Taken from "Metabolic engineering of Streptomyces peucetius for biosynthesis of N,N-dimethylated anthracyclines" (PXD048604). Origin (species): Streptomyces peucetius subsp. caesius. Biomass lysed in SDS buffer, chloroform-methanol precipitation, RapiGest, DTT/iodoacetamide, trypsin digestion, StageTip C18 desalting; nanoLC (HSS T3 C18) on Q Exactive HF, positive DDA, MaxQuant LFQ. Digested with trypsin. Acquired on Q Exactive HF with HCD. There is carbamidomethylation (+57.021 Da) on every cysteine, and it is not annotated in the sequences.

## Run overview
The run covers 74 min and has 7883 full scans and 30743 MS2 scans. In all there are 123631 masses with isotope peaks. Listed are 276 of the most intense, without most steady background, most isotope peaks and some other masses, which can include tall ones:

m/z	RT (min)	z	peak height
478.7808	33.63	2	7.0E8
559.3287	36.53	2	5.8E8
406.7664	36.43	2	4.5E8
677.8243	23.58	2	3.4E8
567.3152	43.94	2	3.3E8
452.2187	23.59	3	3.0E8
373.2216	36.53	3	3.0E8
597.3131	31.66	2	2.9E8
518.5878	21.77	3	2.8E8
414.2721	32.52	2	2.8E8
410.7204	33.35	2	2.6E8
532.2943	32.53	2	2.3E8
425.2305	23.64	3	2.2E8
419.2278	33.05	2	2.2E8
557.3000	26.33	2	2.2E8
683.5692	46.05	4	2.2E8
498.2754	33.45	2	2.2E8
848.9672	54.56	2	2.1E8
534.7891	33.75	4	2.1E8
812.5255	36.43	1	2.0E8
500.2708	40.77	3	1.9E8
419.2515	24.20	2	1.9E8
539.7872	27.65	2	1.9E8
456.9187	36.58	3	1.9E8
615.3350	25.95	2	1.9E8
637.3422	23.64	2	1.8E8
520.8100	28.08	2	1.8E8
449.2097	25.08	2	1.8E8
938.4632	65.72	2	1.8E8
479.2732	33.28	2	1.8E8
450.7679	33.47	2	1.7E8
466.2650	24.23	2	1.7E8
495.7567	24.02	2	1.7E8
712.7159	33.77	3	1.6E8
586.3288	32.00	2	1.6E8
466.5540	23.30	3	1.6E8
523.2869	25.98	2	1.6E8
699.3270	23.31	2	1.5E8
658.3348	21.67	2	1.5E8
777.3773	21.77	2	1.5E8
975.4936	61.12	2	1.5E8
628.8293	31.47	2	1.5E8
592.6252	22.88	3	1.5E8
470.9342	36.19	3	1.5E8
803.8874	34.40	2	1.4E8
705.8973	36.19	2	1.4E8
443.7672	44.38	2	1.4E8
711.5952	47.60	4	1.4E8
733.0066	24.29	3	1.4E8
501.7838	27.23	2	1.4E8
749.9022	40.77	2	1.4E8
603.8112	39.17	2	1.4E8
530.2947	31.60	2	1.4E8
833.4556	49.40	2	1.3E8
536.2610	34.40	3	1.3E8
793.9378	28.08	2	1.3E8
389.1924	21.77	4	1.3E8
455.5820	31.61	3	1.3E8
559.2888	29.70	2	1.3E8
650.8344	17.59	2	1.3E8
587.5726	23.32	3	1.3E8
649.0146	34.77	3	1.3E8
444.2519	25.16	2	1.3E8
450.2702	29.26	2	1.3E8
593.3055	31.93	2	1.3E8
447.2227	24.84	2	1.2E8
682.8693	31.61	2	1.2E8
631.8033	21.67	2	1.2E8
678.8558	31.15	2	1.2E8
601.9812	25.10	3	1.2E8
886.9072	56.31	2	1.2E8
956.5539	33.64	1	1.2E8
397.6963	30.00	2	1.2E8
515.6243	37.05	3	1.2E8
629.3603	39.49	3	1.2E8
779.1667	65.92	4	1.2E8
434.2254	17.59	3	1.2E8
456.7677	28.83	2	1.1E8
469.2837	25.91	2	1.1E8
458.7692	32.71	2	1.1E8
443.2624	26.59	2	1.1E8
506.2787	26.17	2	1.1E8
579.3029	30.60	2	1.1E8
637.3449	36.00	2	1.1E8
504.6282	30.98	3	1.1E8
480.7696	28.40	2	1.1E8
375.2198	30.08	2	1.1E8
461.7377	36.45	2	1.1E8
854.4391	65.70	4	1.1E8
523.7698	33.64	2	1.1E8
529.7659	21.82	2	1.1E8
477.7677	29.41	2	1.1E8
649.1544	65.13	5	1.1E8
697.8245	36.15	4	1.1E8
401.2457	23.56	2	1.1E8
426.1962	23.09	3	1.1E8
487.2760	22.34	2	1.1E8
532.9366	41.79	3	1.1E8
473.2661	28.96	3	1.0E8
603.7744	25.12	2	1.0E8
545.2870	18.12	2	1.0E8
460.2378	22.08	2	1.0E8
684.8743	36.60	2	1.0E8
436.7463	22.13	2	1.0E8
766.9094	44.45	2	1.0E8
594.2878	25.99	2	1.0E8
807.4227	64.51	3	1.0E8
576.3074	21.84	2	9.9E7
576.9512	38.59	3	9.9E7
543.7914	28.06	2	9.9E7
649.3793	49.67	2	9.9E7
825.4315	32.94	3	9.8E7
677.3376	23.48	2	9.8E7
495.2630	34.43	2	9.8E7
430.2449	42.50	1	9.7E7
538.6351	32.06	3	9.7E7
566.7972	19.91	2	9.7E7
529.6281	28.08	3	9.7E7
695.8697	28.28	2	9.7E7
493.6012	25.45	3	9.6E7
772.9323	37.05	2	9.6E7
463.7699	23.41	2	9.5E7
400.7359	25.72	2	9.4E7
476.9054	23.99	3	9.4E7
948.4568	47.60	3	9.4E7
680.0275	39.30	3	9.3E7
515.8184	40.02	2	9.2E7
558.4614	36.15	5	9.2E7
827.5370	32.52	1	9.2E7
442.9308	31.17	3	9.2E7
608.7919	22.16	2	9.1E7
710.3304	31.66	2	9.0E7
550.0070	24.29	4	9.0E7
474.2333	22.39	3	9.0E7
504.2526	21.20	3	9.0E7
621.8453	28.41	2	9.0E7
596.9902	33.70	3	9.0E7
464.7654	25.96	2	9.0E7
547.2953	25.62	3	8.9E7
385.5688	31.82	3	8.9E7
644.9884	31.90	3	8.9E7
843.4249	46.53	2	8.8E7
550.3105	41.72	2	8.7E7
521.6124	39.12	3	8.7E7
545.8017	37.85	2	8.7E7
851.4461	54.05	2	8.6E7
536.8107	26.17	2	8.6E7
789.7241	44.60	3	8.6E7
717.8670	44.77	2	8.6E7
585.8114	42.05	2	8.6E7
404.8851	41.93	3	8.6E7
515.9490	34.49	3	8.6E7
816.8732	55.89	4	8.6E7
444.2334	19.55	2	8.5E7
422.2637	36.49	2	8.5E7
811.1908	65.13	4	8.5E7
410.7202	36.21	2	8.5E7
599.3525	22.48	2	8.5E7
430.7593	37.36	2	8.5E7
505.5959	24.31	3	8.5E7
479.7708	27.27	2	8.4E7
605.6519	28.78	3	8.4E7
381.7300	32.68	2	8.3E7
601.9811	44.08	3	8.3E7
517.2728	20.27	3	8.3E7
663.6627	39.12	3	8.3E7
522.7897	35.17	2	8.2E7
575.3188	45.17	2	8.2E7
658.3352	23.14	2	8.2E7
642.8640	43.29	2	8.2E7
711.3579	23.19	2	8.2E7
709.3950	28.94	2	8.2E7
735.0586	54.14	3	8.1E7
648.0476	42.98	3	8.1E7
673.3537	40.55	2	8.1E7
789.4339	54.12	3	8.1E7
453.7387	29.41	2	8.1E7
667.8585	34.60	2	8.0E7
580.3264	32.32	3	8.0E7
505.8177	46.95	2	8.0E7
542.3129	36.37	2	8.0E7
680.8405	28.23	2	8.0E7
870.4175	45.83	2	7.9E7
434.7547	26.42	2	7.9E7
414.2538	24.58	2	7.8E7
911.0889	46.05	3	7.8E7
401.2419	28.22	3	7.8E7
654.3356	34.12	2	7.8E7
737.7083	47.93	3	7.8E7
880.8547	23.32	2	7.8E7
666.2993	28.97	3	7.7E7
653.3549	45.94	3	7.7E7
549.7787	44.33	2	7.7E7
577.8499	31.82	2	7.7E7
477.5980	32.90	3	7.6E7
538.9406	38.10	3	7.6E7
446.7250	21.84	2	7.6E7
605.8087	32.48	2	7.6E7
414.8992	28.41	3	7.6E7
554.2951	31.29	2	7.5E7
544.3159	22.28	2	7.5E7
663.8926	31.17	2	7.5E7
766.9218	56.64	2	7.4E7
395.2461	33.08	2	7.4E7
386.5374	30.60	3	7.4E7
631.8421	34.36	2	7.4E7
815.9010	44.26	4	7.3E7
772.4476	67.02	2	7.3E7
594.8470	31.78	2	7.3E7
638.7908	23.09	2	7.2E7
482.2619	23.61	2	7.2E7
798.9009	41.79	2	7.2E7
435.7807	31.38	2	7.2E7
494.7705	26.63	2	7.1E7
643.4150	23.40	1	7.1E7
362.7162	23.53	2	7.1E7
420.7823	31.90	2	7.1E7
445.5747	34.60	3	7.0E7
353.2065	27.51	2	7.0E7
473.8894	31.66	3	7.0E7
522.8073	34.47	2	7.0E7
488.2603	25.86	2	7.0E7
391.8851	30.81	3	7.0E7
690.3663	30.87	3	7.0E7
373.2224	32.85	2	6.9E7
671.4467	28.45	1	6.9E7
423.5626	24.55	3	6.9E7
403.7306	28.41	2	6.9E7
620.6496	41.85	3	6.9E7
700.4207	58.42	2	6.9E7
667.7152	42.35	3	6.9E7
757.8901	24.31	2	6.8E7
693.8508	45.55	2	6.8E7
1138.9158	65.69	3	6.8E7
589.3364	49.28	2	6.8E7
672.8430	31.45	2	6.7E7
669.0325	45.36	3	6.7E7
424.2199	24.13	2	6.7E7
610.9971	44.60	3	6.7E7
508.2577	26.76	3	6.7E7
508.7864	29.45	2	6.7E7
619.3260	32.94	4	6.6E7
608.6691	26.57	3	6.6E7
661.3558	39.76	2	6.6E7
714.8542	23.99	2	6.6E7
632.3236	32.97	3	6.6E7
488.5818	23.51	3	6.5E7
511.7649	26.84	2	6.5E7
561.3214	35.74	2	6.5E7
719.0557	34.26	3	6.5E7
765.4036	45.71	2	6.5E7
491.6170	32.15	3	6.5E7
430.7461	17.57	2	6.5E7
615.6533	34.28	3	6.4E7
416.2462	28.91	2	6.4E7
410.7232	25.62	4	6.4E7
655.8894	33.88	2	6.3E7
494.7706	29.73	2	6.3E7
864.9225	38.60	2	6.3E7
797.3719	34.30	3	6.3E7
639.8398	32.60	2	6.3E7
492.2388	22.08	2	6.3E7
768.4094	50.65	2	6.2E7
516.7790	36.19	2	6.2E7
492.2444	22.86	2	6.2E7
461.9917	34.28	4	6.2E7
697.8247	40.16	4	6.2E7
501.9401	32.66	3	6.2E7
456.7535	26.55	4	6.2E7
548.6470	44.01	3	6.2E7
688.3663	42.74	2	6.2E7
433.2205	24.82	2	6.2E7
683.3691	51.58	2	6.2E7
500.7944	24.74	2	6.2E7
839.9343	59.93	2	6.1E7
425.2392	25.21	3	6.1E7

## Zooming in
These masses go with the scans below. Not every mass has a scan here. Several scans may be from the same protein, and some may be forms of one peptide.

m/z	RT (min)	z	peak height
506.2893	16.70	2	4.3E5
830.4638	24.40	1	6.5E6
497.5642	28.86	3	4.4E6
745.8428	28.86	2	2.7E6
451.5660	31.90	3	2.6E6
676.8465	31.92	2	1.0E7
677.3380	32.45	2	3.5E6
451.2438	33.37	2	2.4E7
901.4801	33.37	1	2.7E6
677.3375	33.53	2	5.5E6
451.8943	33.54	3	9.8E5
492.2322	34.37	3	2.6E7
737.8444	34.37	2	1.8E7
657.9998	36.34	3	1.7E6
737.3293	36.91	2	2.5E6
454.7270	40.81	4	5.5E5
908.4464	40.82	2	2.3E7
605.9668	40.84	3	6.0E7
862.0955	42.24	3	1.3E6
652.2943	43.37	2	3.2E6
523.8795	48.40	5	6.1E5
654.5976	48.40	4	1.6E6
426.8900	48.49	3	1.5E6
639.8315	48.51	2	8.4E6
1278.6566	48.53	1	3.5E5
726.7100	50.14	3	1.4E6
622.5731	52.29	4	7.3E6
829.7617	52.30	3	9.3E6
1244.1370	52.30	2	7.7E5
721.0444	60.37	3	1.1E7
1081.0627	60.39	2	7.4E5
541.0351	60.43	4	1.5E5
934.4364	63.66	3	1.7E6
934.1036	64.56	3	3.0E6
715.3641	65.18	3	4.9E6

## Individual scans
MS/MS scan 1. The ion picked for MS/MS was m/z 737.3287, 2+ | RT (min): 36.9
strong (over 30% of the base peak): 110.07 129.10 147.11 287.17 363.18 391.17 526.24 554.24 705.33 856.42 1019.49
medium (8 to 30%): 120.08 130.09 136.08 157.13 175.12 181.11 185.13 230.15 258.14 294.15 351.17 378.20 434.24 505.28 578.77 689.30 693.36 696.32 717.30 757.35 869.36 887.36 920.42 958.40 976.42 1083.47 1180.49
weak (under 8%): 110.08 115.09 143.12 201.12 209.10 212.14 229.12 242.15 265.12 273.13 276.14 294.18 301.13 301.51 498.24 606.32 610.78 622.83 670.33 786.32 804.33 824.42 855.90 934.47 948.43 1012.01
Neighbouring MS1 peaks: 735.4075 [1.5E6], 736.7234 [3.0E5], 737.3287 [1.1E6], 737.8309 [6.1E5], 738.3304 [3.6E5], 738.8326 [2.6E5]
Ion assignments: 147.11 = y1, 294.15 = y2, 351.17 = y3, 498.24 = y4, 670.33 = y6, 757.35 = y7, 920.42 = y8, 1083.47 = y9, 610.78 = y10(2+), 391.17 = b4, 554.24 = b5, 717.30 = b6, 804.33 = b7, 976.42 = b9, 129.10 = y1-H2O, 130.09 = y1-NH3, 230.15 = y2-CH4SO, 276.14 = y2-H2O, 287.17 = y3-CH4SO, 434.24 = y4-CH4SO, 505.28 = y5-CH4SO, 606.32 = y6-CH4SO, 693.36 = y7-CH4SO, 856.42 = y8-CH4SO, 1019.49 = y9-CH4SO, 578.77 = y10-CH4SO(2+), 786.32 = b7-H2O, 958.40 = b9-H2O, 363.18 = a4, 526.24 = a5, 689.30 = a6, 705.33 = p-CH4SO(2+), 181.11 = int. AH-CO, 209.10 = int. AH, 273.13 = int. HY-CO, 301.13 = int. HY, 110.07 = H immonium, 120.08 = F immonium, 136.08 = Y immonium
Leading candidate: [Gln->pyro-Glu]-QAAHYYSTAFGM[Oxidation]K (99%)
Protein: 4-hydroxyphenylpyruvate dioxygenase (hppD, A0ABY6I8Q6)

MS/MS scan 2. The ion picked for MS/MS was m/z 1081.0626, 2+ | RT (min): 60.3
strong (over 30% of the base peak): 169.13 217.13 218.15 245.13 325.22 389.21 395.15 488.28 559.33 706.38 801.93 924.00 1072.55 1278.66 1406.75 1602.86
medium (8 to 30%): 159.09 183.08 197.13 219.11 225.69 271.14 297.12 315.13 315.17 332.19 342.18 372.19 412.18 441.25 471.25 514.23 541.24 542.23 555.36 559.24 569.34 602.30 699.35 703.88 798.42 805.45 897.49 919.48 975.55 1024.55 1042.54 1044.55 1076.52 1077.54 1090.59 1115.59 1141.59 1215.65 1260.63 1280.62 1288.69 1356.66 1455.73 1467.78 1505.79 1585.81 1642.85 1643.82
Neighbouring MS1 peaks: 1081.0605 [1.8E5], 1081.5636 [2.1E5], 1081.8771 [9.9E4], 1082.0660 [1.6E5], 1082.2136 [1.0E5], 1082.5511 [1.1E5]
Ion assignments: 218.15 = y2, 332.19 = y3, 389.21 = y4, 488.28 = y5, 706.38 = y7, 805.45 = y8, 975.55 = y10, 1090.59 = y11, 1278.66 = y13, 1406.75 = y14, 703.88 = y14(2+), 1505.79 = y15, 1602.86 = y16, 801.93 = y16(2+), 924.00 = y18(2+), 315.13 = b3, 412.18 = b4, 559.24 = b5, 1356.66 = b13, 1455.73 = b14, 315.17 = y3-NH3, 372.19 = y4-NH3, 471.25 = y5-NH3, 1260.63 = y13-H2O, 1585.81 = y16-NH3, 183.08 = b2-NH3, 297.12 = b3-H2O, 395.15 = b4-NH3, 541.24 = b5-H2O, 542.23 = b5-NH3, 1072.55 = p-NH3(2+), 169.13 = int. PV-CO, 197.13 = int. PV, 217.13 = int. PF-CO, 219.11 = int. FA, 245.13 = int. PF, 271.14 = int. VGN, 325.22 = int. PVK, 342.18 = int. PFP, 441.25 = int. PFPV
Leading candidate: QADPFPVKGMDAVVFAVGNAK (99%)
Protein: 4-hydroxyphenylpyruvate dioxygenase (hppD, A0ABY6I8Q6)

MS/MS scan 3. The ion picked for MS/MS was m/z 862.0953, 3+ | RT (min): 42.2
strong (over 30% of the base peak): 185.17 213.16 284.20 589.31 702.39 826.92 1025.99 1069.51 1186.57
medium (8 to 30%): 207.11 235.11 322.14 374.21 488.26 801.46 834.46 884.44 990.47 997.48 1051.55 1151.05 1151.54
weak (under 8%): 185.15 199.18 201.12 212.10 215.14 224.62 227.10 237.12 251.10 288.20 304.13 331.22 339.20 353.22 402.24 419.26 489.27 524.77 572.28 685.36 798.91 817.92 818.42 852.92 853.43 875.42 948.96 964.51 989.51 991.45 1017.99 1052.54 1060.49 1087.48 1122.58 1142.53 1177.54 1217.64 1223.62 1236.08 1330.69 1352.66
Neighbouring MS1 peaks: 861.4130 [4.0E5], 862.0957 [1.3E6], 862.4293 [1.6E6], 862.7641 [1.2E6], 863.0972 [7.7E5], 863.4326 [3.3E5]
Ion assignments: 374.21 = y4, 488.26 = y5, 589.31 = y6, 702.39 = y7, 801.46 = y8, 964.51 = y9, 1051.55 = y10, 1122.58 = y11, 826.92 = y16(2+), 884.44 = y17(2+), 948.96 = y18(2+), 997.48 = y19(2+), 1025.99 = y20(2+), 1069.51 = y21(2+), 1151.05 = y22(2+), 1186.57 = y23(2+), 213.16 = b2, 284.20 = b3, 572.28 = y6-NH3, 685.36 = y7-NH3, 817.92 = y16-H2O(2+), 818.42 = y16-NH3(2+), 875.42 = y17-H2O(2+), 1060.49 = y21-H2O(2+), 1142.53 = y22-NH3(2+), 1177.54 = y23-H2O(2+), 185.17 = a2, 207.11 = int. AY-CO, 215.14 = int. LT, 227.10 = int. PE, 235.11 = int. AY, 251.10 = int. YS, 304.13 = int. AYS-H2O, 322.14 = int. AYS
Leading candidate: LVAYSGPEN[Deamidated]GSRETASYVLTNGAAR (99%)
Protein: 4-hydroxyphenylpyruvate dioxygenase (hppD, A0ABY6I8Q6)

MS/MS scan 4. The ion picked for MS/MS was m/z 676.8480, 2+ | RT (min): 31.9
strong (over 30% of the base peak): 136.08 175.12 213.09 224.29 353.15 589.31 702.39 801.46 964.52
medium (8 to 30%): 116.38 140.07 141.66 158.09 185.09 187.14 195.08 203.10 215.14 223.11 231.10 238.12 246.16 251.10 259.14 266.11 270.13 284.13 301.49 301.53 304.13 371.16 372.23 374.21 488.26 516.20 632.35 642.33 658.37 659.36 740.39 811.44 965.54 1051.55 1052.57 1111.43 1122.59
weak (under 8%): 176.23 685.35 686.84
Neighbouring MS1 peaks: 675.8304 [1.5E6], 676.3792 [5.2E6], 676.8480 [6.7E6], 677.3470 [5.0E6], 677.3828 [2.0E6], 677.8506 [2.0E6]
Compared with scan 3, this peptide measures about 1231.58 Da lighter. Shared peaks include scan 3's y4, y5, y7, y8, y9, y10 and y11.
Ion assignments: 175.12 = y1, 246.16 = y2, 374.21 = y4, 488.26 = y5, 702.39 = y7, 801.46 = y8, 964.52 = y9, 1051.55 = y10, 1122.59 = y11, 231.10 = b2, 158.09 = y1-NH3, 213.09 = b2-H2O, 284.13 = b3-H2O, 371.16 = b4-H2O, 203.10 = a2, 187.14 = int. LT-CO, 215.14 = int. LT, 223.11 = int. SY-CO, 251.10 = int. SY, 136.08 = Y immonium
Leading candidate: ETASYVLTNGAAR (99%)
Protein: 4-hydroxyphenylpyruvate dioxygenase (hppD, A0ABY6I8Q6)

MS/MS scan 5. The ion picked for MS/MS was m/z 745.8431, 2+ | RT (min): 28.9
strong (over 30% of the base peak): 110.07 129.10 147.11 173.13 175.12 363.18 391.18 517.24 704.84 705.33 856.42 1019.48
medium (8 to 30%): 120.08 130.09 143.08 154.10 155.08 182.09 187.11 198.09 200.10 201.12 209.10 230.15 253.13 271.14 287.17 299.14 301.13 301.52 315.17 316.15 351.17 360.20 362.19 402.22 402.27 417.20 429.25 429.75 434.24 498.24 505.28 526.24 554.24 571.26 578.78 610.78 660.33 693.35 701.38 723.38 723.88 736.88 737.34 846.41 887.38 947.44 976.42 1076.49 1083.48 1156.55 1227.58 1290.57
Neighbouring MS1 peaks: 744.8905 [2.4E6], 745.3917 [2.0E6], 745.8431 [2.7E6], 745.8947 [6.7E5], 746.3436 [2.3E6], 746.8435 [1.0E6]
Against scan 1, this peptide measures about 17.03 Da heavier. Recurring here: that scan's y1, y3, y4, y9 and y10(2+). Moved by the same mass: that scan's b5 to 571.26.
Ion assignments: 147.11 = y1, 351.17 = y3, 498.24 = y4, 1083.48 = y9, 610.78 = y10(2+), 200.10 = b2, 271.14 = b3, 571.26 = b5, 129.10 = y1-H2O, 130.09 = y1-NH3, 230.15 = y2-CH4SO, 287.17 = y3-CH4SO, 434.24 = y4-CH4SO, 505.28 = y5-CH4SO, 693.35 = y7-CH4SO, 856.42 = y8-CH4SO, 1019.48 = y9-CH4SO, 1156.55 = y10-CH4SO, 578.78 = y10-CH4SO(2+), 1227.58 = y11-CH4SO, 182.09 = b2-H2O, 253.13 = b3-H2O, 391.18 = b4-NH3, 554.24 = b5-NH3, 976.42 = b9-NH3, 737.34 = p-NH3(2+), 110.07 = H immonium, 120.08 = F immonium
Leading candidate: QAAHYYSTAFGM[Oxidation]K (99%)
Protein: 4-hydroxyphenylpyruvate dioxygenase (hppD, A0ABY6I8Q6)

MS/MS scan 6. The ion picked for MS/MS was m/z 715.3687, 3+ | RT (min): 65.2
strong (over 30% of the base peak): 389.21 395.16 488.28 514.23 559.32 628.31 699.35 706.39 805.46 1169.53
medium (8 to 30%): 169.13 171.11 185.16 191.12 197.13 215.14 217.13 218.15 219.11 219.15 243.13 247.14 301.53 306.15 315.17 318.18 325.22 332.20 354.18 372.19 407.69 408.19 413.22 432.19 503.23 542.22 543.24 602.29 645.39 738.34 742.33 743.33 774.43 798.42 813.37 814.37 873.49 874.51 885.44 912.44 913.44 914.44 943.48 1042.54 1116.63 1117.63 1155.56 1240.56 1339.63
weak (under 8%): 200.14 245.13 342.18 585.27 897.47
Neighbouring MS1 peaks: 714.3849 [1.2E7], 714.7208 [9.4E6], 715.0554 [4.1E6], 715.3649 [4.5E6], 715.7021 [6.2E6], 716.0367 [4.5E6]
Compared with scan 2, this peptide measures about 17.03 Da lighter. Shared peaks include scan 2's y2, y3, y4, y5, y7 and y8. Shifted by that mass: scan 2's b4 to 395.16, b5 to 542.22, b13 to 1339.63.
Ion assignments: 218.15 = y2, 332.20 = y3, 389.21 = y4, 488.28 = y5, 559.32 = y6, 706.39 = y7, 805.46 = y8, 395.16 = b4, 542.22 = b5, 738.34 = b7, 1169.53 = b11, 585.27 = b11(2+), 1240.56 = b12, 1339.63 = b13, 200.14 = y2-H2O, 315.17 = y3-NH3, 372.19 = y4-NH3, 514.23 = a5, 169.13 = int. PV-CO, 171.11 = int. AV, 191.12 = int. FA-CO, 197.13 = int. PV, 217.13 = int. PF-CO, 219.11 = int. FA, 219.15 = int. VF-CO, 245.13 = int. PF, 247.14 = int. VF, 318.18 = int. VFA, 325.22 = int. PVK, 342.18 = int. PFP, 432.19 = int. KGMD, 628.31 = int. PVKGMD
Leading candidate: [Gln->pyro-Glu]-QADPFPVKGMDAVVFAVGNAK (99%)
Protein: 4-hydroxyphenylpyruvate dioxygenase (hppD, A0ABY6I8Q6)

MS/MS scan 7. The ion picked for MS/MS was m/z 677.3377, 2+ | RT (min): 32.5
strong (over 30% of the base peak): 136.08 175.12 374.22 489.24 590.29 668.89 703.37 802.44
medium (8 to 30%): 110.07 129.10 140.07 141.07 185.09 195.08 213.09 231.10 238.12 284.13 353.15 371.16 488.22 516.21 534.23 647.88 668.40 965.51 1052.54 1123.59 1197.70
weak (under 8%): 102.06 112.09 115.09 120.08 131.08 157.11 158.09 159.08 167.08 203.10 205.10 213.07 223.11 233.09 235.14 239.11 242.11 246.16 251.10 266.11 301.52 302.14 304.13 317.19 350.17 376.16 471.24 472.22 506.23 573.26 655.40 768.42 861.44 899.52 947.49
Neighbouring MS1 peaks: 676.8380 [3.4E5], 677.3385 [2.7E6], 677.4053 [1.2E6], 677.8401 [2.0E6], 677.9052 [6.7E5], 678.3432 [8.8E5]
Compared with scan 4, the neutral mass is about 0.98 Da heavier. Shared peaks include scan 4's b2, y1, y2 and y4. Moved by the same mass: that scan's y5 to 489.24, y7 to 703.37, y8 to 802.44, y9 to 965.51, y10 to 1052.54.
Ion assignments: 175.12 = y1, 246.16 = y2, 317.19 = y3, 374.22 = y4, 489.24 = y5, 590.29 = y6, 703.37 = y7, 802.44 = y8, 965.51 = y9, 1052.54 = y10, 231.10 = b2, 302.14 = b3, 157.11 = y1-H2O, 158.09 = y1-NH3, 472.22 = y5-NH3, 573.26 = y6-NH3, 947.49 = y9-H2O, 213.09 = b2-H2O, 284.13 = b3-H2O, 371.16 = b4-H2O, 534.23 = b5-H2O, 102.06 = a1, 203.10 = a2, 131.08 = int. AS-CO, 141.07 = int. AS-H2O, 159.08 = int. AS, 223.11 = int. SY-CO, 233.09 = int. SY-H2O, 251.10 = int. SY, 350.17 = int. SYV, 112.09 = R-NH3 immonium, 136.08 = Y immonium
Leading candidate: ETASYVLTN[Deamidated]GAAR (99%)
Protein: 4-hydroxyphenylpyruvate dioxygenase (hppD, A0ABY6I8Q6)

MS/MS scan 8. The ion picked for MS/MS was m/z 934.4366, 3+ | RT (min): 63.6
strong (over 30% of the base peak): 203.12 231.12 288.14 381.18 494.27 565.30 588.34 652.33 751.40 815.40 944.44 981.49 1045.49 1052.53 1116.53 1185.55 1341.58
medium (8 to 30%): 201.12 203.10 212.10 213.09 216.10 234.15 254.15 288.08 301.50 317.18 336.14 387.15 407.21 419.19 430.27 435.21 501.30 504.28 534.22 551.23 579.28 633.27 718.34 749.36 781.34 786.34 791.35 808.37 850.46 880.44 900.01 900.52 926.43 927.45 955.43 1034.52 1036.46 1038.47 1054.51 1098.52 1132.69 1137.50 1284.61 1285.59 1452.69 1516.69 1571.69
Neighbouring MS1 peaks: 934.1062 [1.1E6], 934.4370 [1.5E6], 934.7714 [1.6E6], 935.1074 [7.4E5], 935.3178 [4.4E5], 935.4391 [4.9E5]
Ion assignments: 234.15 = y2, 381.18 = y3, 494.27 = y4, 565.30 = y5, 652.33 = y6, 815.40 = y7, 944.44 = y8, 1045.49 = y9, 1116.53 = y10, 1516.69 = y14, 1285.59 = y23(2+), 231.12 = b2, 288.14 = b3, 435.21 = b4, 781.34 = b7, 1038.47 = b9, 1185.55 = b10, 1284.61 = b11, 1571.69 = b14, 786.34 = b14(2+), 317.18 = y3-CH4SO, 430.27 = y4-CH4SO, 501.30 = y5-CH4SO, 588.34 = y6-CH4SO, 751.40 = y7-CH4SO, 880.44 = y8-CH4SO, 926.43 = y8-H2O, 981.49 = y9-CH4SO, 1052.53 = y10-CH4SO, 1098.52 = y10-H2O, 1452.69 = y14-CH4SO, 633.27 = b6-NH3, 203.12 = a2, 407.21 = a4, 216.10 = int. TN, 288.08 = int. GDD, 336.14 = int. MGF, 387.15 = int. VGDD, 504.28 = int. KEFV
Leading candidate: VMGFTNMKEFVGDDIATEYSALM[Oxidation]SK selected as M+1 (99%)
Protein: 4-hydroxyphenylpyruvate dioxygenase (hppD, A0ABY6I8Q6)

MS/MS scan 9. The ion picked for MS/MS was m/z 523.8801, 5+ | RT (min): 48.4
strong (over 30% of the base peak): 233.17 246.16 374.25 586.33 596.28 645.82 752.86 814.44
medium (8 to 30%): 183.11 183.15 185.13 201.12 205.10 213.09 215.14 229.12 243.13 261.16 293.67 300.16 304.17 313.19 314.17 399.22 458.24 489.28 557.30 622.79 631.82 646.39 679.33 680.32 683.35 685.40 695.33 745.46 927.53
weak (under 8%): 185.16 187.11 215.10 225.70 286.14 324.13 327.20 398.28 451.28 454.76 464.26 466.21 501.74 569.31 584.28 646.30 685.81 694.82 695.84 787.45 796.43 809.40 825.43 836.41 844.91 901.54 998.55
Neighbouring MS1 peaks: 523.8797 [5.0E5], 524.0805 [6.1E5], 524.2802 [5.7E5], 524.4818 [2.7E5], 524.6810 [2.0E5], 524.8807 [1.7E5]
Ion assignments: 374.25 = y3, 489.28 = y4, 586.33 = y5, 293.67 = y5(2+), 685.40 = y6, 814.44 = y7, 927.53 = y8, 464.26 = y8(2+), 998.55 = y9, 261.16 = b2, 584.28 = b5, 683.35 = b6, 825.43 = b8, 596.28 = b12(2+), 645.82 = b13(2+), 752.86 = b15(2+), 809.40 = b16(2+), 844.91 = b17(2+), 569.31 = y5-NH3, 796.43 = y7-H2O, 233.17 = a2, 185.13 = int. LA, 187.11 = int. VD-CO, 201.12 = int. DL-CO, 213.09 = int. PD, 215.10 = int. VD, 215.14 = int. IE-CO, 229.12 = int. DL, 243.13 = int. IE, 300.16 = int. LAD, 314.17 = int. VVD, 324.13 = int. ADH, 399.22 = int. VDLA
Leading candidate: FLADHVAAHGDGVVDLAIEVPDARK (99%)
Protein: 4-hydroxyphenylpyruvate dioxygenase (hppD, A0ABY6I8Q6)

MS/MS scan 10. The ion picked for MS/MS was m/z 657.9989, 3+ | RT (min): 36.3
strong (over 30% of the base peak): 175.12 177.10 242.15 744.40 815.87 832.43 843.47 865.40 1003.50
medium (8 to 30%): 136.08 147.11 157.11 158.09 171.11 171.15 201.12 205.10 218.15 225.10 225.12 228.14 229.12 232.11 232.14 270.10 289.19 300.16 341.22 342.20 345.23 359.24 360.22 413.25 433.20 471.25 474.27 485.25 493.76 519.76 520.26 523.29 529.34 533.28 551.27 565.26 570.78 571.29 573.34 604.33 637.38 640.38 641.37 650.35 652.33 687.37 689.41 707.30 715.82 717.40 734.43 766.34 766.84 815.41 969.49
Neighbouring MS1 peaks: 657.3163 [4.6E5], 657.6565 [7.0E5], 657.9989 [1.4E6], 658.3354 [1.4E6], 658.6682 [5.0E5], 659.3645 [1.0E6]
Ion assignments: 175.12 = y1, 232.14 = y2, 345.23 = y3, 474.27 = y4, 573.34 = y5, 687.37 = y6, 744.40 = y7, 843.47 = y8, 1003.50 = y9, 570.78 = y10(2+), 533.28 = b4, 604.33 = b5, 717.40 = b6, 832.43 = b7, 969.49 = b8, 485.25 = b8(2+), 565.26 = b9(2+), 157.11 = y1-H2O, 158.09 = y1-NH3, 815.41 = b7-NH3, 689.41 = a6, 652.33 = p-NH3(3+), 171.11 = int. LG, 201.12 = int. ID-CO, 229.12 = int. ID, 342.20 = int. VEL, 571.29 = y10(2+) isotope
Leading candidate: RTFQAIDHCVGNVELGR (99%)
Protein: 4-hydroxyphenylpyruvate dioxygenase (hppD, A0ABY6I8Q6)

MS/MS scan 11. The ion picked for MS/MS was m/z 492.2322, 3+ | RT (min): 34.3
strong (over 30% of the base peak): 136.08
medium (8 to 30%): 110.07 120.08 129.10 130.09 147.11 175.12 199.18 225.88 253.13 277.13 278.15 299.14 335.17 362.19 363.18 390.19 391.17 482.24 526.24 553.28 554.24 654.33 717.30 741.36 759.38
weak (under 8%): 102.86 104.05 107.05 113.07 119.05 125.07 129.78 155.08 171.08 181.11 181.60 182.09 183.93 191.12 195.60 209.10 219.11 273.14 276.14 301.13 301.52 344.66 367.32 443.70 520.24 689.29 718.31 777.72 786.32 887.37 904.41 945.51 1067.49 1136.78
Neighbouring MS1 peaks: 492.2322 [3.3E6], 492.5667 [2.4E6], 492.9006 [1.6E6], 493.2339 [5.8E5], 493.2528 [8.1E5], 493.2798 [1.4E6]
Against scan 5, this peptide measures about 16.00 Da lighter. Shared peaks include scan 5's y1. Shifted by that mass: scan 5's y3 to 335.17, y4 to 482.24, y9 to 1067.49.
Ion assignments: 147.11 = y1, 278.15 = y2, 335.17 = y3, 482.24 = y4, 553.28 = y5, 654.33 = y6, 741.36 = y7, 904.41 = y8, 1067.49 = y9, 129.10 = y1-H2O, 130.09 = y1-NH3, 182.09 = b2-H2O, 253.13 = b3-H2O, 390.19 = b4-H2O, 391.17 = b4-NH3, 195.60 = b4-H2O(2+), 554.24 = b5-NH3, 277.13 = b5-H2O(2+), 717.30 = b6-NH3, 181.11 = int. AH-CO, 191.12 = int. AF-CO, 209.10 = int. AH, 219.11 = int. AF, 273.14 = int. HY-CO, 276.14 = int. AFG, 301.13 = int. HY, 104.05 = M immonium, 110.07 = H immonium, 120.08 = F immonium, 136.08 = Y immonium
Leading candidate: QAAHYYSTAFGMK (99%)
Protein: 4-hydroxyphenylpyruvate dioxygenase (hppD, A0ABY6I8Q6)

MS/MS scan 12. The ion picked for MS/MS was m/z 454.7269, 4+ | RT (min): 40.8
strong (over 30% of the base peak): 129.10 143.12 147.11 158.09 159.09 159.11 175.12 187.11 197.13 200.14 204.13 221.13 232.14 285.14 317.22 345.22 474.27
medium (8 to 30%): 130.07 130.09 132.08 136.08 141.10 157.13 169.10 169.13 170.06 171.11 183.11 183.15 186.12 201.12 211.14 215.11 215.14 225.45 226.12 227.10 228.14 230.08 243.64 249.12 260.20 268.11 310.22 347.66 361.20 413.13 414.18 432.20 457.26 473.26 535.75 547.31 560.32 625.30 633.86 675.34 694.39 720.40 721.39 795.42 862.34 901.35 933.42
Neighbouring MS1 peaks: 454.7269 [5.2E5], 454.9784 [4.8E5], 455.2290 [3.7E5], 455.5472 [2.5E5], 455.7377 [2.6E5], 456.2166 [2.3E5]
Against scan 10, this peptide measures about 156.10 Da lighter. The peaks in common include that scan's y1, y2, y3 and y4.
Ion assignments: 175.12 = y1, 232.14 = y2, 345.22 = y3, 474.27 = y4, 249.12 = b2, 158.09 = y1-NH3, 215.11 = y2-NH3, 221.13 = a2, 413.13 = int. DHC
Leading candidate: TFQAIDHCVGNVELGR (90%)
Protein: 4-hydroxyphenylpyruvate dioxygenase (hppD, A0ABY6I8Q6)

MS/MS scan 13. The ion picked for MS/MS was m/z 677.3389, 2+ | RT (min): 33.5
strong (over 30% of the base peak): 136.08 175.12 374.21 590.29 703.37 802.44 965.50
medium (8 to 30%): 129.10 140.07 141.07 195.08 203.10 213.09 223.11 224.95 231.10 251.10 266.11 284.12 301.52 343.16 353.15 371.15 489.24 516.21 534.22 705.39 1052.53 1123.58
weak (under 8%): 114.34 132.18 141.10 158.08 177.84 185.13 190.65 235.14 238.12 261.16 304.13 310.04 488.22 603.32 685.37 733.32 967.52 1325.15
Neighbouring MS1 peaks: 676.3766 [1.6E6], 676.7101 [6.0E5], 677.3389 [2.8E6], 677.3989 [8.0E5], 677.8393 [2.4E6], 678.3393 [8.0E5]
The same precursor as scan 7. The peaks in common include scan 7's y1, y4, y5, y6, y7, y8, y9 and y10.
Ion assignments: 175.12 = y1, 374.21 = y4, 489.24 = y5, 590.29 = y6, 703.37 = y7, 802.44 = y8, 965.50 = y9, 1052.53 = y10, 1123.58 = y11, 231.10 = b2, 685.37 = y7-H2O, 213.09 = b2-H2O, 284.12 = b3-H2O, 371.15 = b4-H2O, 534.22 = b5-H2O, 203.10 = a2, 223.11 = int. SY-CO, 251.10 = int. SY, 136.08 = Y immonium
Leading candidate: ETASYVLTN[Deamidated]GAAR (99%)
Protein: 4-hydroxyphenylpyruvate dioxygenase (hppD, A0ABY6I8Q6)

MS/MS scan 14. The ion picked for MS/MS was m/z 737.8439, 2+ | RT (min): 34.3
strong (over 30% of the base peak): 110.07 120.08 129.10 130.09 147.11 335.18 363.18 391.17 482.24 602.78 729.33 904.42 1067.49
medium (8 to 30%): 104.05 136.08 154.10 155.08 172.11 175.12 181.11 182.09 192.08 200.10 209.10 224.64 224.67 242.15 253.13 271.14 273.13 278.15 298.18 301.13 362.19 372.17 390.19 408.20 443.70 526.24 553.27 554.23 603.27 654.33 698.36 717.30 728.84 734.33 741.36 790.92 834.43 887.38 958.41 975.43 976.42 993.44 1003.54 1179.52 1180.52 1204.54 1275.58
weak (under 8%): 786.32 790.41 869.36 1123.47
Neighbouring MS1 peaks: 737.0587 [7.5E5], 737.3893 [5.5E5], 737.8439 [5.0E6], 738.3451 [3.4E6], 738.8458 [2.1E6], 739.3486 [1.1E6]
Same neutral mass as scan 11, in a different charge state and at about the same time. Recurring here: scan 11's y1, y2, y3, y4, y6, y7, y8 and y9.
Ion assignments: 147.11 = y1, 278.15 = y2, 335.18 = y3, 482.24 = y4, 654.33 = y6, 741.36 = y7, 904.42 = y8, 1067.49 = y9, 1204.54 = y10, 602.78 = y10(2+), 1275.58 = y11, 200.10 = b2, 271.14 = b3, 408.20 = b4, 734.33 = b6, 993.44 = b9, 129.10 = y1-H2O, 130.09 = y1-NH3, 182.09 = b2-H2O, 253.13 = b3-H2O, 390.19 = b4-H2O, 391.17 = b4-NH3, 554.23 = b5-NH3, 717.30 = b6-NH3, 975.43 = b9-H2O, 976.42 = b9-NH3, 1179.52 = b11-H2O, 1180.52 = b11-NH3, 172.11 = a2, 728.84 = p-H2O(2+), 729.33 = p-NH3(2+), 181.11 = int. AH-CO, 209.10 = int. AH, 273.13 = int. HY-CO, 301.13 = int. HY, 372.17 = int. AHY, 104.05 = M immonium, 110.07 = H immonium, 120.08 = F immonium, 136.08 = Y immonium
Leading candidate: QAAHYYSTAFGMK (99%)
Protein: 4-hydroxyphenylpyruvate dioxygenase (hppD, A0ABY6I8Q6)

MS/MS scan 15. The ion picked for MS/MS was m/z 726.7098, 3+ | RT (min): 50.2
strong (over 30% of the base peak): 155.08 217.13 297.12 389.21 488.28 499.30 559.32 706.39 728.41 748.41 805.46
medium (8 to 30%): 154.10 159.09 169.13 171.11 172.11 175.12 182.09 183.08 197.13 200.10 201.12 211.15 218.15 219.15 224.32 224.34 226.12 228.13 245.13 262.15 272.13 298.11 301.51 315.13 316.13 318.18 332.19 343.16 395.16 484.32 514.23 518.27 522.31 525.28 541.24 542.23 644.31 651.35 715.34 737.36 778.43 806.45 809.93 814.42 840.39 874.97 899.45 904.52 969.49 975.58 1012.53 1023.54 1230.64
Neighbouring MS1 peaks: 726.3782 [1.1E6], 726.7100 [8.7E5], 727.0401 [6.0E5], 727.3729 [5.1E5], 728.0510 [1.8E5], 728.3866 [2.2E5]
Ion assignments: 218.15 = y2, 332.19 = y3, 389.21 = y4, 488.28 = y5, 559.32 = y6, 706.39 = y7, 805.46 = y8, 904.52 = y9, 975.58 = y10, 809.93 = y16(2+), 200.10 = b2, 315.13 = b3, 201.12 = y2-NH3, 874.97 = y17-NH3(2+), 182.09 = b2-H2O, 183.08 = b2-NH3, 297.12 = b3-H2O, 298.11 = b3-NH3, 395.16 = b4-NH3, 541.24 = b5-H2O, 542.23 = b5-NH3, 737.36 = b7-H2O, 172.11 = a2, 169.13 = int. PV-CO, 171.11 = int. AV, 197.13 = int. PV, 217.13 = int. PF-CO, 228.13 = int. AVG, 245.13 = int. PF, 318.18 = int. VFA, 644.31 = int. PVKGM[Oxidation]D
Leading candidate: QADPFPVKGM[Oxidation]DAVVFAVGNAK selected as M+1 (99%)
Protein: 4-hydroxyphenylpyruvate dioxygenase (hppD, A0ABY6I8Q6)

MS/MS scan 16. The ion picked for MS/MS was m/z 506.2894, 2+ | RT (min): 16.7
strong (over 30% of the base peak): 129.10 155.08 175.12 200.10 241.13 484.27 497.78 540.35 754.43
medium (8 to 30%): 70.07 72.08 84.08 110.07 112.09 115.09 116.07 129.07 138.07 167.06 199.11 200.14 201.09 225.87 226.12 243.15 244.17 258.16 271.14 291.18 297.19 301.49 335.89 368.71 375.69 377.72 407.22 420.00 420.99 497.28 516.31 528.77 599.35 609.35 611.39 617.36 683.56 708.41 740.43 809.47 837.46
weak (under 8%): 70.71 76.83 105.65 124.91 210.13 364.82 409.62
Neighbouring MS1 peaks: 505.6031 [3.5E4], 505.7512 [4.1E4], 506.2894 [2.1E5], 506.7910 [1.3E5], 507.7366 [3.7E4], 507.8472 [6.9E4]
Ion assignments: 175.12 = y1, 516.31 = y4, 617.36 = y5, 754.43 = y6, 377.72 = y6(2+), 258.16 = b2, 609.35 = b5, 708.41 = b6, 837.46 = b7, 599.35 = y5-H2O, 368.71 = y6-H2O(2+), 241.13 = b2-NH3, 809.47 = a7, 497.28 = p-H2O(2+), 497.78 = p-NH3(2+), 72.08 = V immonium, 110.07 = H immonium, 112.09 = R-NH3 immonium
Leading candidate: TRHTLVER (99%)
Protein: 4-hydroxyphenylpyruvate dioxygenase (hppD, A0ABY6I8Q6)

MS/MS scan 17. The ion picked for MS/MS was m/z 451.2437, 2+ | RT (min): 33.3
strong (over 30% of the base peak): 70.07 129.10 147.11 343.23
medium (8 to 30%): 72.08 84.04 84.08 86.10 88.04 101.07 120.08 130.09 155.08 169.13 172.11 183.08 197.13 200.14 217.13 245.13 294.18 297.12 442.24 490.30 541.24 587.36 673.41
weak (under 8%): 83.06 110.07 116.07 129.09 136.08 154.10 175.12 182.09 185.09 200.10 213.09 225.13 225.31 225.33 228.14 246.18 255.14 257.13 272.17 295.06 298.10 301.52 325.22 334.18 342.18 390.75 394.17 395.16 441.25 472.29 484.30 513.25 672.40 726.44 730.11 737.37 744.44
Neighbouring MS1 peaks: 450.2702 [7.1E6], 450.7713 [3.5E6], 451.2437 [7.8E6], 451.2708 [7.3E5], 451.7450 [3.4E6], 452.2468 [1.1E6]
Ion assignments: 147.11 = y1, 246.18 = y2, 343.23 = y3, 490.30 = y4, 587.36 = y5, 294.18 = y5(2+), 200.10 = b2, 129.10 = y1-H2O, 130.09 = y1-NH3, 325.22 = y3-H2O, 472.29 = y4-H2O, 182.09 = b2-H2O, 183.08 = b2-NH3, 297.12 = b3-H2O, 298.10 = b3-NH3, 394.17 = b4-H2O, 395.16 = b4-NH3, 541.24 = b5-H2O, 737.37 = b7-H2O, 101.07 = a1, 172.11 = a2, 442.24 = p-H2O(2+), 169.13 = int. PV-CO, 185.09 = int. DP-CO, 197.13 = int. PV, 213.09 = int. DP, 217.13 = int. PF-CO, 245.13 = int. PF, 342.18 = int. PFP, 441.25 = int. PFPV, 70.07 = P immonium, 72.08 = V immonium, 84.04 = Q-NH3 immonium, 84.08 = K-NH3 immonium, 88.04 = D immonium, 120.08 = F immonium
Leading candidate: QADPFPVK (99%)
Protein: 4-hydroxyphenylpyruvate dioxygenase (hppD, A0ABY6I8Q6)

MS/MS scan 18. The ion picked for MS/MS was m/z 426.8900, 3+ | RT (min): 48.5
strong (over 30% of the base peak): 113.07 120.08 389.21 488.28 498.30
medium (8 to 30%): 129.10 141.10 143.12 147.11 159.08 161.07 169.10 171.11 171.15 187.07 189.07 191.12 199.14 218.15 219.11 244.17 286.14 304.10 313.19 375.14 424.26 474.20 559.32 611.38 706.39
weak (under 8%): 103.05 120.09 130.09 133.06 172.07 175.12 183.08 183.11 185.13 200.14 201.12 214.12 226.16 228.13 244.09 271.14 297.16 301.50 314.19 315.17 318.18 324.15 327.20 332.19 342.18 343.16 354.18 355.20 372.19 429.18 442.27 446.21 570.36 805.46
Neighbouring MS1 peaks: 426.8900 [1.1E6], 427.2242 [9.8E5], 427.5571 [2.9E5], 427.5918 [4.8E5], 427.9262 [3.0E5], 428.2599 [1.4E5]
Against scan 2, this peptide measures about 882.46 Da lighter. The peaks in common include scan 2's y2, y3, y4, y5, y7 and y8. Moved by the same mass: scan 2's b13 to 474.20 (b5 here).
Ion assignments: 147.11 = y1, 218.15 = y2, 332.19 = y3, 389.21 = y4, 488.28 = y5, 559.32 = y6, 706.39 = y7, 805.46 = y8, 189.07 = b2, 304.10 = b3, 375.14 = b4, 474.20 = b5, 129.10 = y1-H2O, 130.09 = y1-NH3, 200.14 = y2-H2O, 201.12 = y2-NH3, 314.19 = y3-H2O, 315.17 = y3-NH3, 372.19 = y4-NH3, 161.07 = a2, 446.21 = a5, 143.12 = int. AV-CO, 159.08 = int. DA-CO, 171.11 = int. AV, 171.15 = int. VV-CO, 172.07 = int. GN, 187.07 = int. DA, 191.12 = int. FA-CO, 199.14 = int. VV, 219.11 = int. FA, 228.13 = int. AVG, 271.14 = int. VGN, 286.14 = int. DAV, 318.18 = int. VFA, 342.18 = int. AVGN, 120.08 = F immonium
Leading candidate: GMDAVVFAVGNAK (99%)
Protein: 4-hydroxyphenylpyruvate dioxygenase (hppD, A0ABY6I8Q6)

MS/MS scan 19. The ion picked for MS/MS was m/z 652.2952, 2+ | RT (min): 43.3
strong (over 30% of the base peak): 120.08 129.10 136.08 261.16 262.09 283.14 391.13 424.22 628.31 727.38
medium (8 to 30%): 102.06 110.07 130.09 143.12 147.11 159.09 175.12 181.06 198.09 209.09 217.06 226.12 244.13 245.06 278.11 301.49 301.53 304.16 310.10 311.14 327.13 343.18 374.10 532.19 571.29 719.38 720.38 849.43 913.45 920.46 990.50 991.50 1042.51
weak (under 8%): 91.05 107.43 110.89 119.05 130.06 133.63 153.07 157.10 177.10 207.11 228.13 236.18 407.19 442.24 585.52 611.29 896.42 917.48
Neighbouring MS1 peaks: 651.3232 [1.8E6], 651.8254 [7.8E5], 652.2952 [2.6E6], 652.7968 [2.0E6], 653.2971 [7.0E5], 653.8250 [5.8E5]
Ion assignments: 147.11 = y1, 261.16 = y2, 424.22 = y3, 571.29 = y4, 628.31 = y5, 727.38 = y6, 913.45 = y7, 1042.51 = y8, 262.09 = b2, 391.13 = b3, 129.10 = y1-H2O, 130.09 = y1-NH3, 244.13 = y2-NH3, 407.19 = y3-NH3, 611.29 = y5-NH3, 896.42 = y7-NH3, 198.09 = b2-CH4SO, 245.06 = b2-NH3, 327.13 = b3-CH4SO, 374.10 = b3-NH3, 157.10 = int. VG, 278.11 = int. YN, 283.14 = int. FY-CO, 311.14 = int. FY, 343.18 = int. WVG, 102.06 = E immonium, 120.08 = F immonium, 136.08 = Y immonium, 159.09 = W immonium
Leading candidate: M[Oxidation]NEWVGFYNK (99%)
Protein: 4-hydroxyphenylpyruvate dioxygenase (hppD, A0ABY6I8Q6)

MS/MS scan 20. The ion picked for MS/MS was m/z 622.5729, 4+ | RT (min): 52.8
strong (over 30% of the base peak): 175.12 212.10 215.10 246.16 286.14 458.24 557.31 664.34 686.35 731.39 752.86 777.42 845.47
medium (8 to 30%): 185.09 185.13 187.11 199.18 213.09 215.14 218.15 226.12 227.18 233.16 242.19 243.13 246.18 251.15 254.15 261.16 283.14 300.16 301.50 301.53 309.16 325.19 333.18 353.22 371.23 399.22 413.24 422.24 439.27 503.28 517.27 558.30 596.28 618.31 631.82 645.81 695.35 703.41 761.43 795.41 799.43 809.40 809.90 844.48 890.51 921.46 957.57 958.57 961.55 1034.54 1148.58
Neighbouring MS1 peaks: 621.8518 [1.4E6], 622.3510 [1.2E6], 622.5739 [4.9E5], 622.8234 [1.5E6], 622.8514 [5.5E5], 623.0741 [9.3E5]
Relative to scan 9, the neutral mass is about 128.10 Da lighter. The peaks in common include that scan's b2, b12(2+), b13(2+), b15(2+) and b16(2+). Shifted by that mass: scan 9's y3 to 246.16 (y2 here), y5 to 458.24 (y4 here), y6 to 557.31 (y5 here), y7 to 686.35 (y6 here), y8 to 799.43 (y7 here).
Ion assignments: 175.12 = y1, 246.16 = y2, 458.24 = y4, 557.31 = y5, 686.35 = y6, 799.43 = y7, 261.16 = b2, 596.28 = b12(2+), 645.81 = b13(2+), 695.35 = b14(2+), 752.86 = b15(2+), 809.40 = b16(2+), 333.18 = b6-H2O(2+), 233.16 = a2, 618.31 = p-NH3(4+), 300.16 = int. LAD, 399.22 = int. VDLA, 413.24 = int. DLAI, 809.90 = b16(2+) isotope
Leading candidate: FLADHVAAHGDGVVDLAIEVPDAR (99%)
Protein: 4-hydroxyphenylpyruvate dioxygenase (hppD, A0ABY6I8Q6)

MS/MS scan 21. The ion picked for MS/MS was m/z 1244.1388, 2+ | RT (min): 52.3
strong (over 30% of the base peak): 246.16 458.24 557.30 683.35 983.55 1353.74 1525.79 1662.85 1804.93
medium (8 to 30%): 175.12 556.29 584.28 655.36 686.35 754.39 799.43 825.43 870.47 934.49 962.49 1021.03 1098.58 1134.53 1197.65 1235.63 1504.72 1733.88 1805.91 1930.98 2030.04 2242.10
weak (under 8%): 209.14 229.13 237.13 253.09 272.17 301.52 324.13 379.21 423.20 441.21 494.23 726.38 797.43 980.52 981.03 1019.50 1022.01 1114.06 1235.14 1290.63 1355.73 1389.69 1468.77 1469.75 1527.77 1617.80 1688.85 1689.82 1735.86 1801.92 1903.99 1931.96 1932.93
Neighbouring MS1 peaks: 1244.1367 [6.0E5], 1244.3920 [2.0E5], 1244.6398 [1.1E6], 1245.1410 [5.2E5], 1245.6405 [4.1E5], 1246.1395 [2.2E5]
Same neutral mass as scan 20, in a different charge state and at about the same time. Recurring here: scan 20's y1, y2, y4, y5, y6 and y7.
Ion assignments: 175.12 = y1, 246.16 = y2, 458.24 = y4, 557.30 = y5, 686.35 = y6, 799.43 = y7, 870.47 = y8, 983.55 = y9, 1098.58 = y10, 1197.65 = y11, 1353.74 = y13, 1468.77 = y14, 1525.79 = y15, 1662.85 = y16, 1733.88 = y17, 1804.93 = y18, 1903.99 = y19, 1021.03 = y20(2+), 1114.06 = y22(2+), 584.28 = b5, 683.35 = b6, 754.39 = b7, 825.43 = b8, 962.49 = b9, 1019.50 = b10, 1134.53 = b11, 1290.63 = b13, 1389.69 = b14, 1504.72 = b15, 1617.80 = b16, 1688.85 = b17, 1801.92 = b18, 1930.98 = b19, 2030.04 = b20, 229.13 = y2-NH3, 441.21 = y4-NH3, 726.38 = y14-NH3(2+), 556.29 = a5, 655.36 = a6, 797.43 = a8, 934.49 = a9, 1235.14 = p-H2O(2+), 1235.63 = p-NH3(2+), 209.14 = int. HV-CO, 237.13 = int. HV, 253.09 = int. DH, 324.13 = int. ADH, 379.21 = int. HVAA, 423.20 = int. ADHV
Leading candidate: FLADHVAAHGDGVVDLAIEVPDAR (99%)
Protein: 4-hydroxyphenylpyruvate dioxygenase (hppD, A0ABY6I8Q6)

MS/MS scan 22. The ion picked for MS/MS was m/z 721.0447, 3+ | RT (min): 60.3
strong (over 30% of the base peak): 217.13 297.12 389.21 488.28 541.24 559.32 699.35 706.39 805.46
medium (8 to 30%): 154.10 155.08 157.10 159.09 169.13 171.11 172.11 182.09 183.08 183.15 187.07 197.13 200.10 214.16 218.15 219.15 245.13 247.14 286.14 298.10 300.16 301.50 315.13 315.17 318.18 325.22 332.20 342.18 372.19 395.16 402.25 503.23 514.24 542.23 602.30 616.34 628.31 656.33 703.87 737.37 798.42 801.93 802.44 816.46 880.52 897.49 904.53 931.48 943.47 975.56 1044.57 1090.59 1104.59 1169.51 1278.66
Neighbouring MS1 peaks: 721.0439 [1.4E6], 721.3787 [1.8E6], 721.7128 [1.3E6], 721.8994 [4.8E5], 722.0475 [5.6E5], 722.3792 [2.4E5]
Same neutral mass as scan 2, in a different charge state and at about the same time. Shared peaks include that scan's y5, y7, y8, y10, y11, y13, y14(2+) and y16(2+).
Ion assignments: 218.15 = y2, 332.20 = y3, 389.21 = y4, 488.28 = y5, 559.32 = y6, 706.39 = y7, 805.46 = y8, 904.53 = y9, 975.56 = y10, 1090.59 = y11, 1278.66 = y13, 703.87 = y14(2+), 801.93 = y16(2+), 200.10 = b2, 315.13 = b3, 315.17 = y3-NH3, 372.19 = y4-NH3, 182.09 = b2-H2O, 183.08 = b2-NH3, 297.12 = b3-H2O, 298.10 = b3-NH3, 395.16 = b4-NH3, 541.24 = b5-H2O, 542.23 = b5-NH3, 737.37 = b7-H2O, 172.11 = a2, 169.13 = int. PV-CO, 171.11 = int. AV, 187.07 = int. AD, 197.13 = int. PV, 217.13 = int. PF-CO, 219.15 = int. VF-CO, 245.13 = int. PF, 247.14 = int. VF, 318.18 = int. VFA, 325.22 = int. PVK, 342.18 = int. PFP, 628.31 = int. PVKGMD, 802.44 = y16(2+) isotope
Leading candidate: QADPFPVKGMDAVVFAVGNAK (99%)
Protein: 4-hydroxyphenylpyruvate dioxygenase (hppD, A0ABY6I8Q6)
Likely co-fragmented peptide: VGEILDSIVDGGLR (2+), giving 157.10 = b2, 286.14 = b3, 402.25 = y4, 616.34 = y6, 816.46 = y8, 931.48 = y9, 1044.57 = y10

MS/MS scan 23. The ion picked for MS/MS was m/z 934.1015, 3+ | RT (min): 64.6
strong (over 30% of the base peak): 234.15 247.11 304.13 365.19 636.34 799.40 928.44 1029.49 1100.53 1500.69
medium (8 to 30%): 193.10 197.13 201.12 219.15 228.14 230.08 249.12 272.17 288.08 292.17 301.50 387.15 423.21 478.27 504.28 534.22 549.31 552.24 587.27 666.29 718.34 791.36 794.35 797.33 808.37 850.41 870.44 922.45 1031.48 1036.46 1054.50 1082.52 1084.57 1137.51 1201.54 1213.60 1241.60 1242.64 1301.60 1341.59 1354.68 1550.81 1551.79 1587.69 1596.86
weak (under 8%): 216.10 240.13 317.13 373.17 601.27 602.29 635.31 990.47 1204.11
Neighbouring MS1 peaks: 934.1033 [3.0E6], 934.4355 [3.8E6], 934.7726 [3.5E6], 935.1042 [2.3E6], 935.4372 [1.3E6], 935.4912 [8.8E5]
Ion assignments: 234.15 = y2, 365.19 = y3, 478.27 = y4, 549.31 = y5, 636.34 = y6, 799.40 = y7, 928.44 = y8, 1029.49 = y9, 1100.53 = y10, 1213.60 = y11, 1500.69 = y14, 247.11 = b2, 304.13 = b3, 666.29 = b6, 797.33 = b7, 1201.54 = b10, 1587.69 = b14, 794.35 = b14(2+), 1082.52 = y10-H2O, 240.13 = b3-CH4SO, 602.29 = b6-CH4SO, 990.47 = b9-CH4SO, 1036.46 = b9-H2O, 216.10 = int. TN, 249.12 = int. FT, 288.08 = int. GDD, 387.15 = int. VGDD, 504.28 = int. KEFV
Leading candidate: VM[Oxidation]GFTNMKEFVGDDIATEYSALMSK (99%)
Protein: 4-hydroxyphenylpyruvate dioxygenase (hppD, A0ABY6I8Q6)

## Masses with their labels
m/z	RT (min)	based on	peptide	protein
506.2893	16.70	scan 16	TRHTLVER	hppD
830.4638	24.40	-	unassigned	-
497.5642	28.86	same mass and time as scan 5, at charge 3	QAAHYYSTAFGM[Oxidation]K	hppD
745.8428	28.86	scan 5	QAAHYYSTAFGM[Oxidation]K	hppD
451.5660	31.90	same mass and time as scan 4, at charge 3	ETASYVLTNGAAR	hppD
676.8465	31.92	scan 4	ETASYVLTNGAAR	hppD
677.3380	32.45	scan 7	ETASYVLTN[Deamidated]GAAR	hppD
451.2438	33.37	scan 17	QADPFPVK	hppD
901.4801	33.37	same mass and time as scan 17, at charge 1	QADPFPVK	hppD
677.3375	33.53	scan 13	ETASYVLTN[Deamidated]GAAR	hppD
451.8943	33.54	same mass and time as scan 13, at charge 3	ETASYVLTN[Deamidated]GAAR	hppD
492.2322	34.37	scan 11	QAAHYYSTAFGMK	hppD
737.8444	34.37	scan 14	QAAHYYSTAFGMK	hppD
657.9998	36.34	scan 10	RTFQAIDHCVGNVELGR	hppD
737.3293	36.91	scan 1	[Gln->pyro-Glu]-QAAHYYSTAFGM[Oxidation]K	hppD
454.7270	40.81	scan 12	TFQAIDHCVGNVELGR	hppD
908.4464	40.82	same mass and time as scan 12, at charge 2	TFQAIDHCVGNVELGR	hppD
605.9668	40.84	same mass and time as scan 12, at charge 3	TFQAIDHCVGNVELGR	hppD
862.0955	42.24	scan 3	LVAYSGPEN[Deamidated]GSRETASYVLTNGAAR	hppD
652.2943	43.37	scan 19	M[Oxidation]NEWVGFYNK	hppD
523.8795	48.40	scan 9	FLADHVAAHGDGVVDLAIEVPDARK	hppD
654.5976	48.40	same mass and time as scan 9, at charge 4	FLADHVAAHGDGVVDLAIEVPDARK	hppD
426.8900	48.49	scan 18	GMDAVVFAVGNAK	hppD
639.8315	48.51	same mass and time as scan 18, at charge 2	GMDAVVFAVGNAK	hppD
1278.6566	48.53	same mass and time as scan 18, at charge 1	GMDAVVFAVGNAK	hppD
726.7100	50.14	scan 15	QADPFPVKGM[Oxidation]DAVVFAVGNAK selected as M+1	hppD
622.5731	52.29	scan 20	FLADHVAAHGDGVVDLAIEVPDAR	hppD
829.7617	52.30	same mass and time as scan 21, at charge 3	FLADHVAAHGDGVVDLAIEVPDAR	hppD
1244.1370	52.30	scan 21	FLADHVAAHGDGVVDLAIEVPDAR	hppD
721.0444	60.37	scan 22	QADPFPVKGMDAVVFAVGNAK	hppD
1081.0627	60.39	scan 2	QADPFPVKGMDAVVFAVGNAK	hppD
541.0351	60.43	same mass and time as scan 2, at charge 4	QADPFPVKGMDAVVFAVGNAK	hppD
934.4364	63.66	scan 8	VMGFTNMKEFVGDDIATEYSALM[Oxidation]SK selected as M+1	hppD
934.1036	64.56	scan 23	VM[Oxidation]GFTNMKEFVGDDIATEYSALMSK	hppD
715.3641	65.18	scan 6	[Gln->pyro-Glu]-QADPFPVKGMDAVVFAVGNAK	hppD

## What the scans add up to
- Scans 1, 2, 3, 4, 5, 6, 7, 8, 9, 10, 11, 12, 13, 14, 15, 16, 17, 18, 19, 20, 21, 22 and 23: 13 peptides of 4-hydroxyphenylpyruvate dioxygenase (hppD, A0ABY6I8Q6). These scans cover residues 14-72, 88-112, 149-156 and 180-231 of its 381 residues.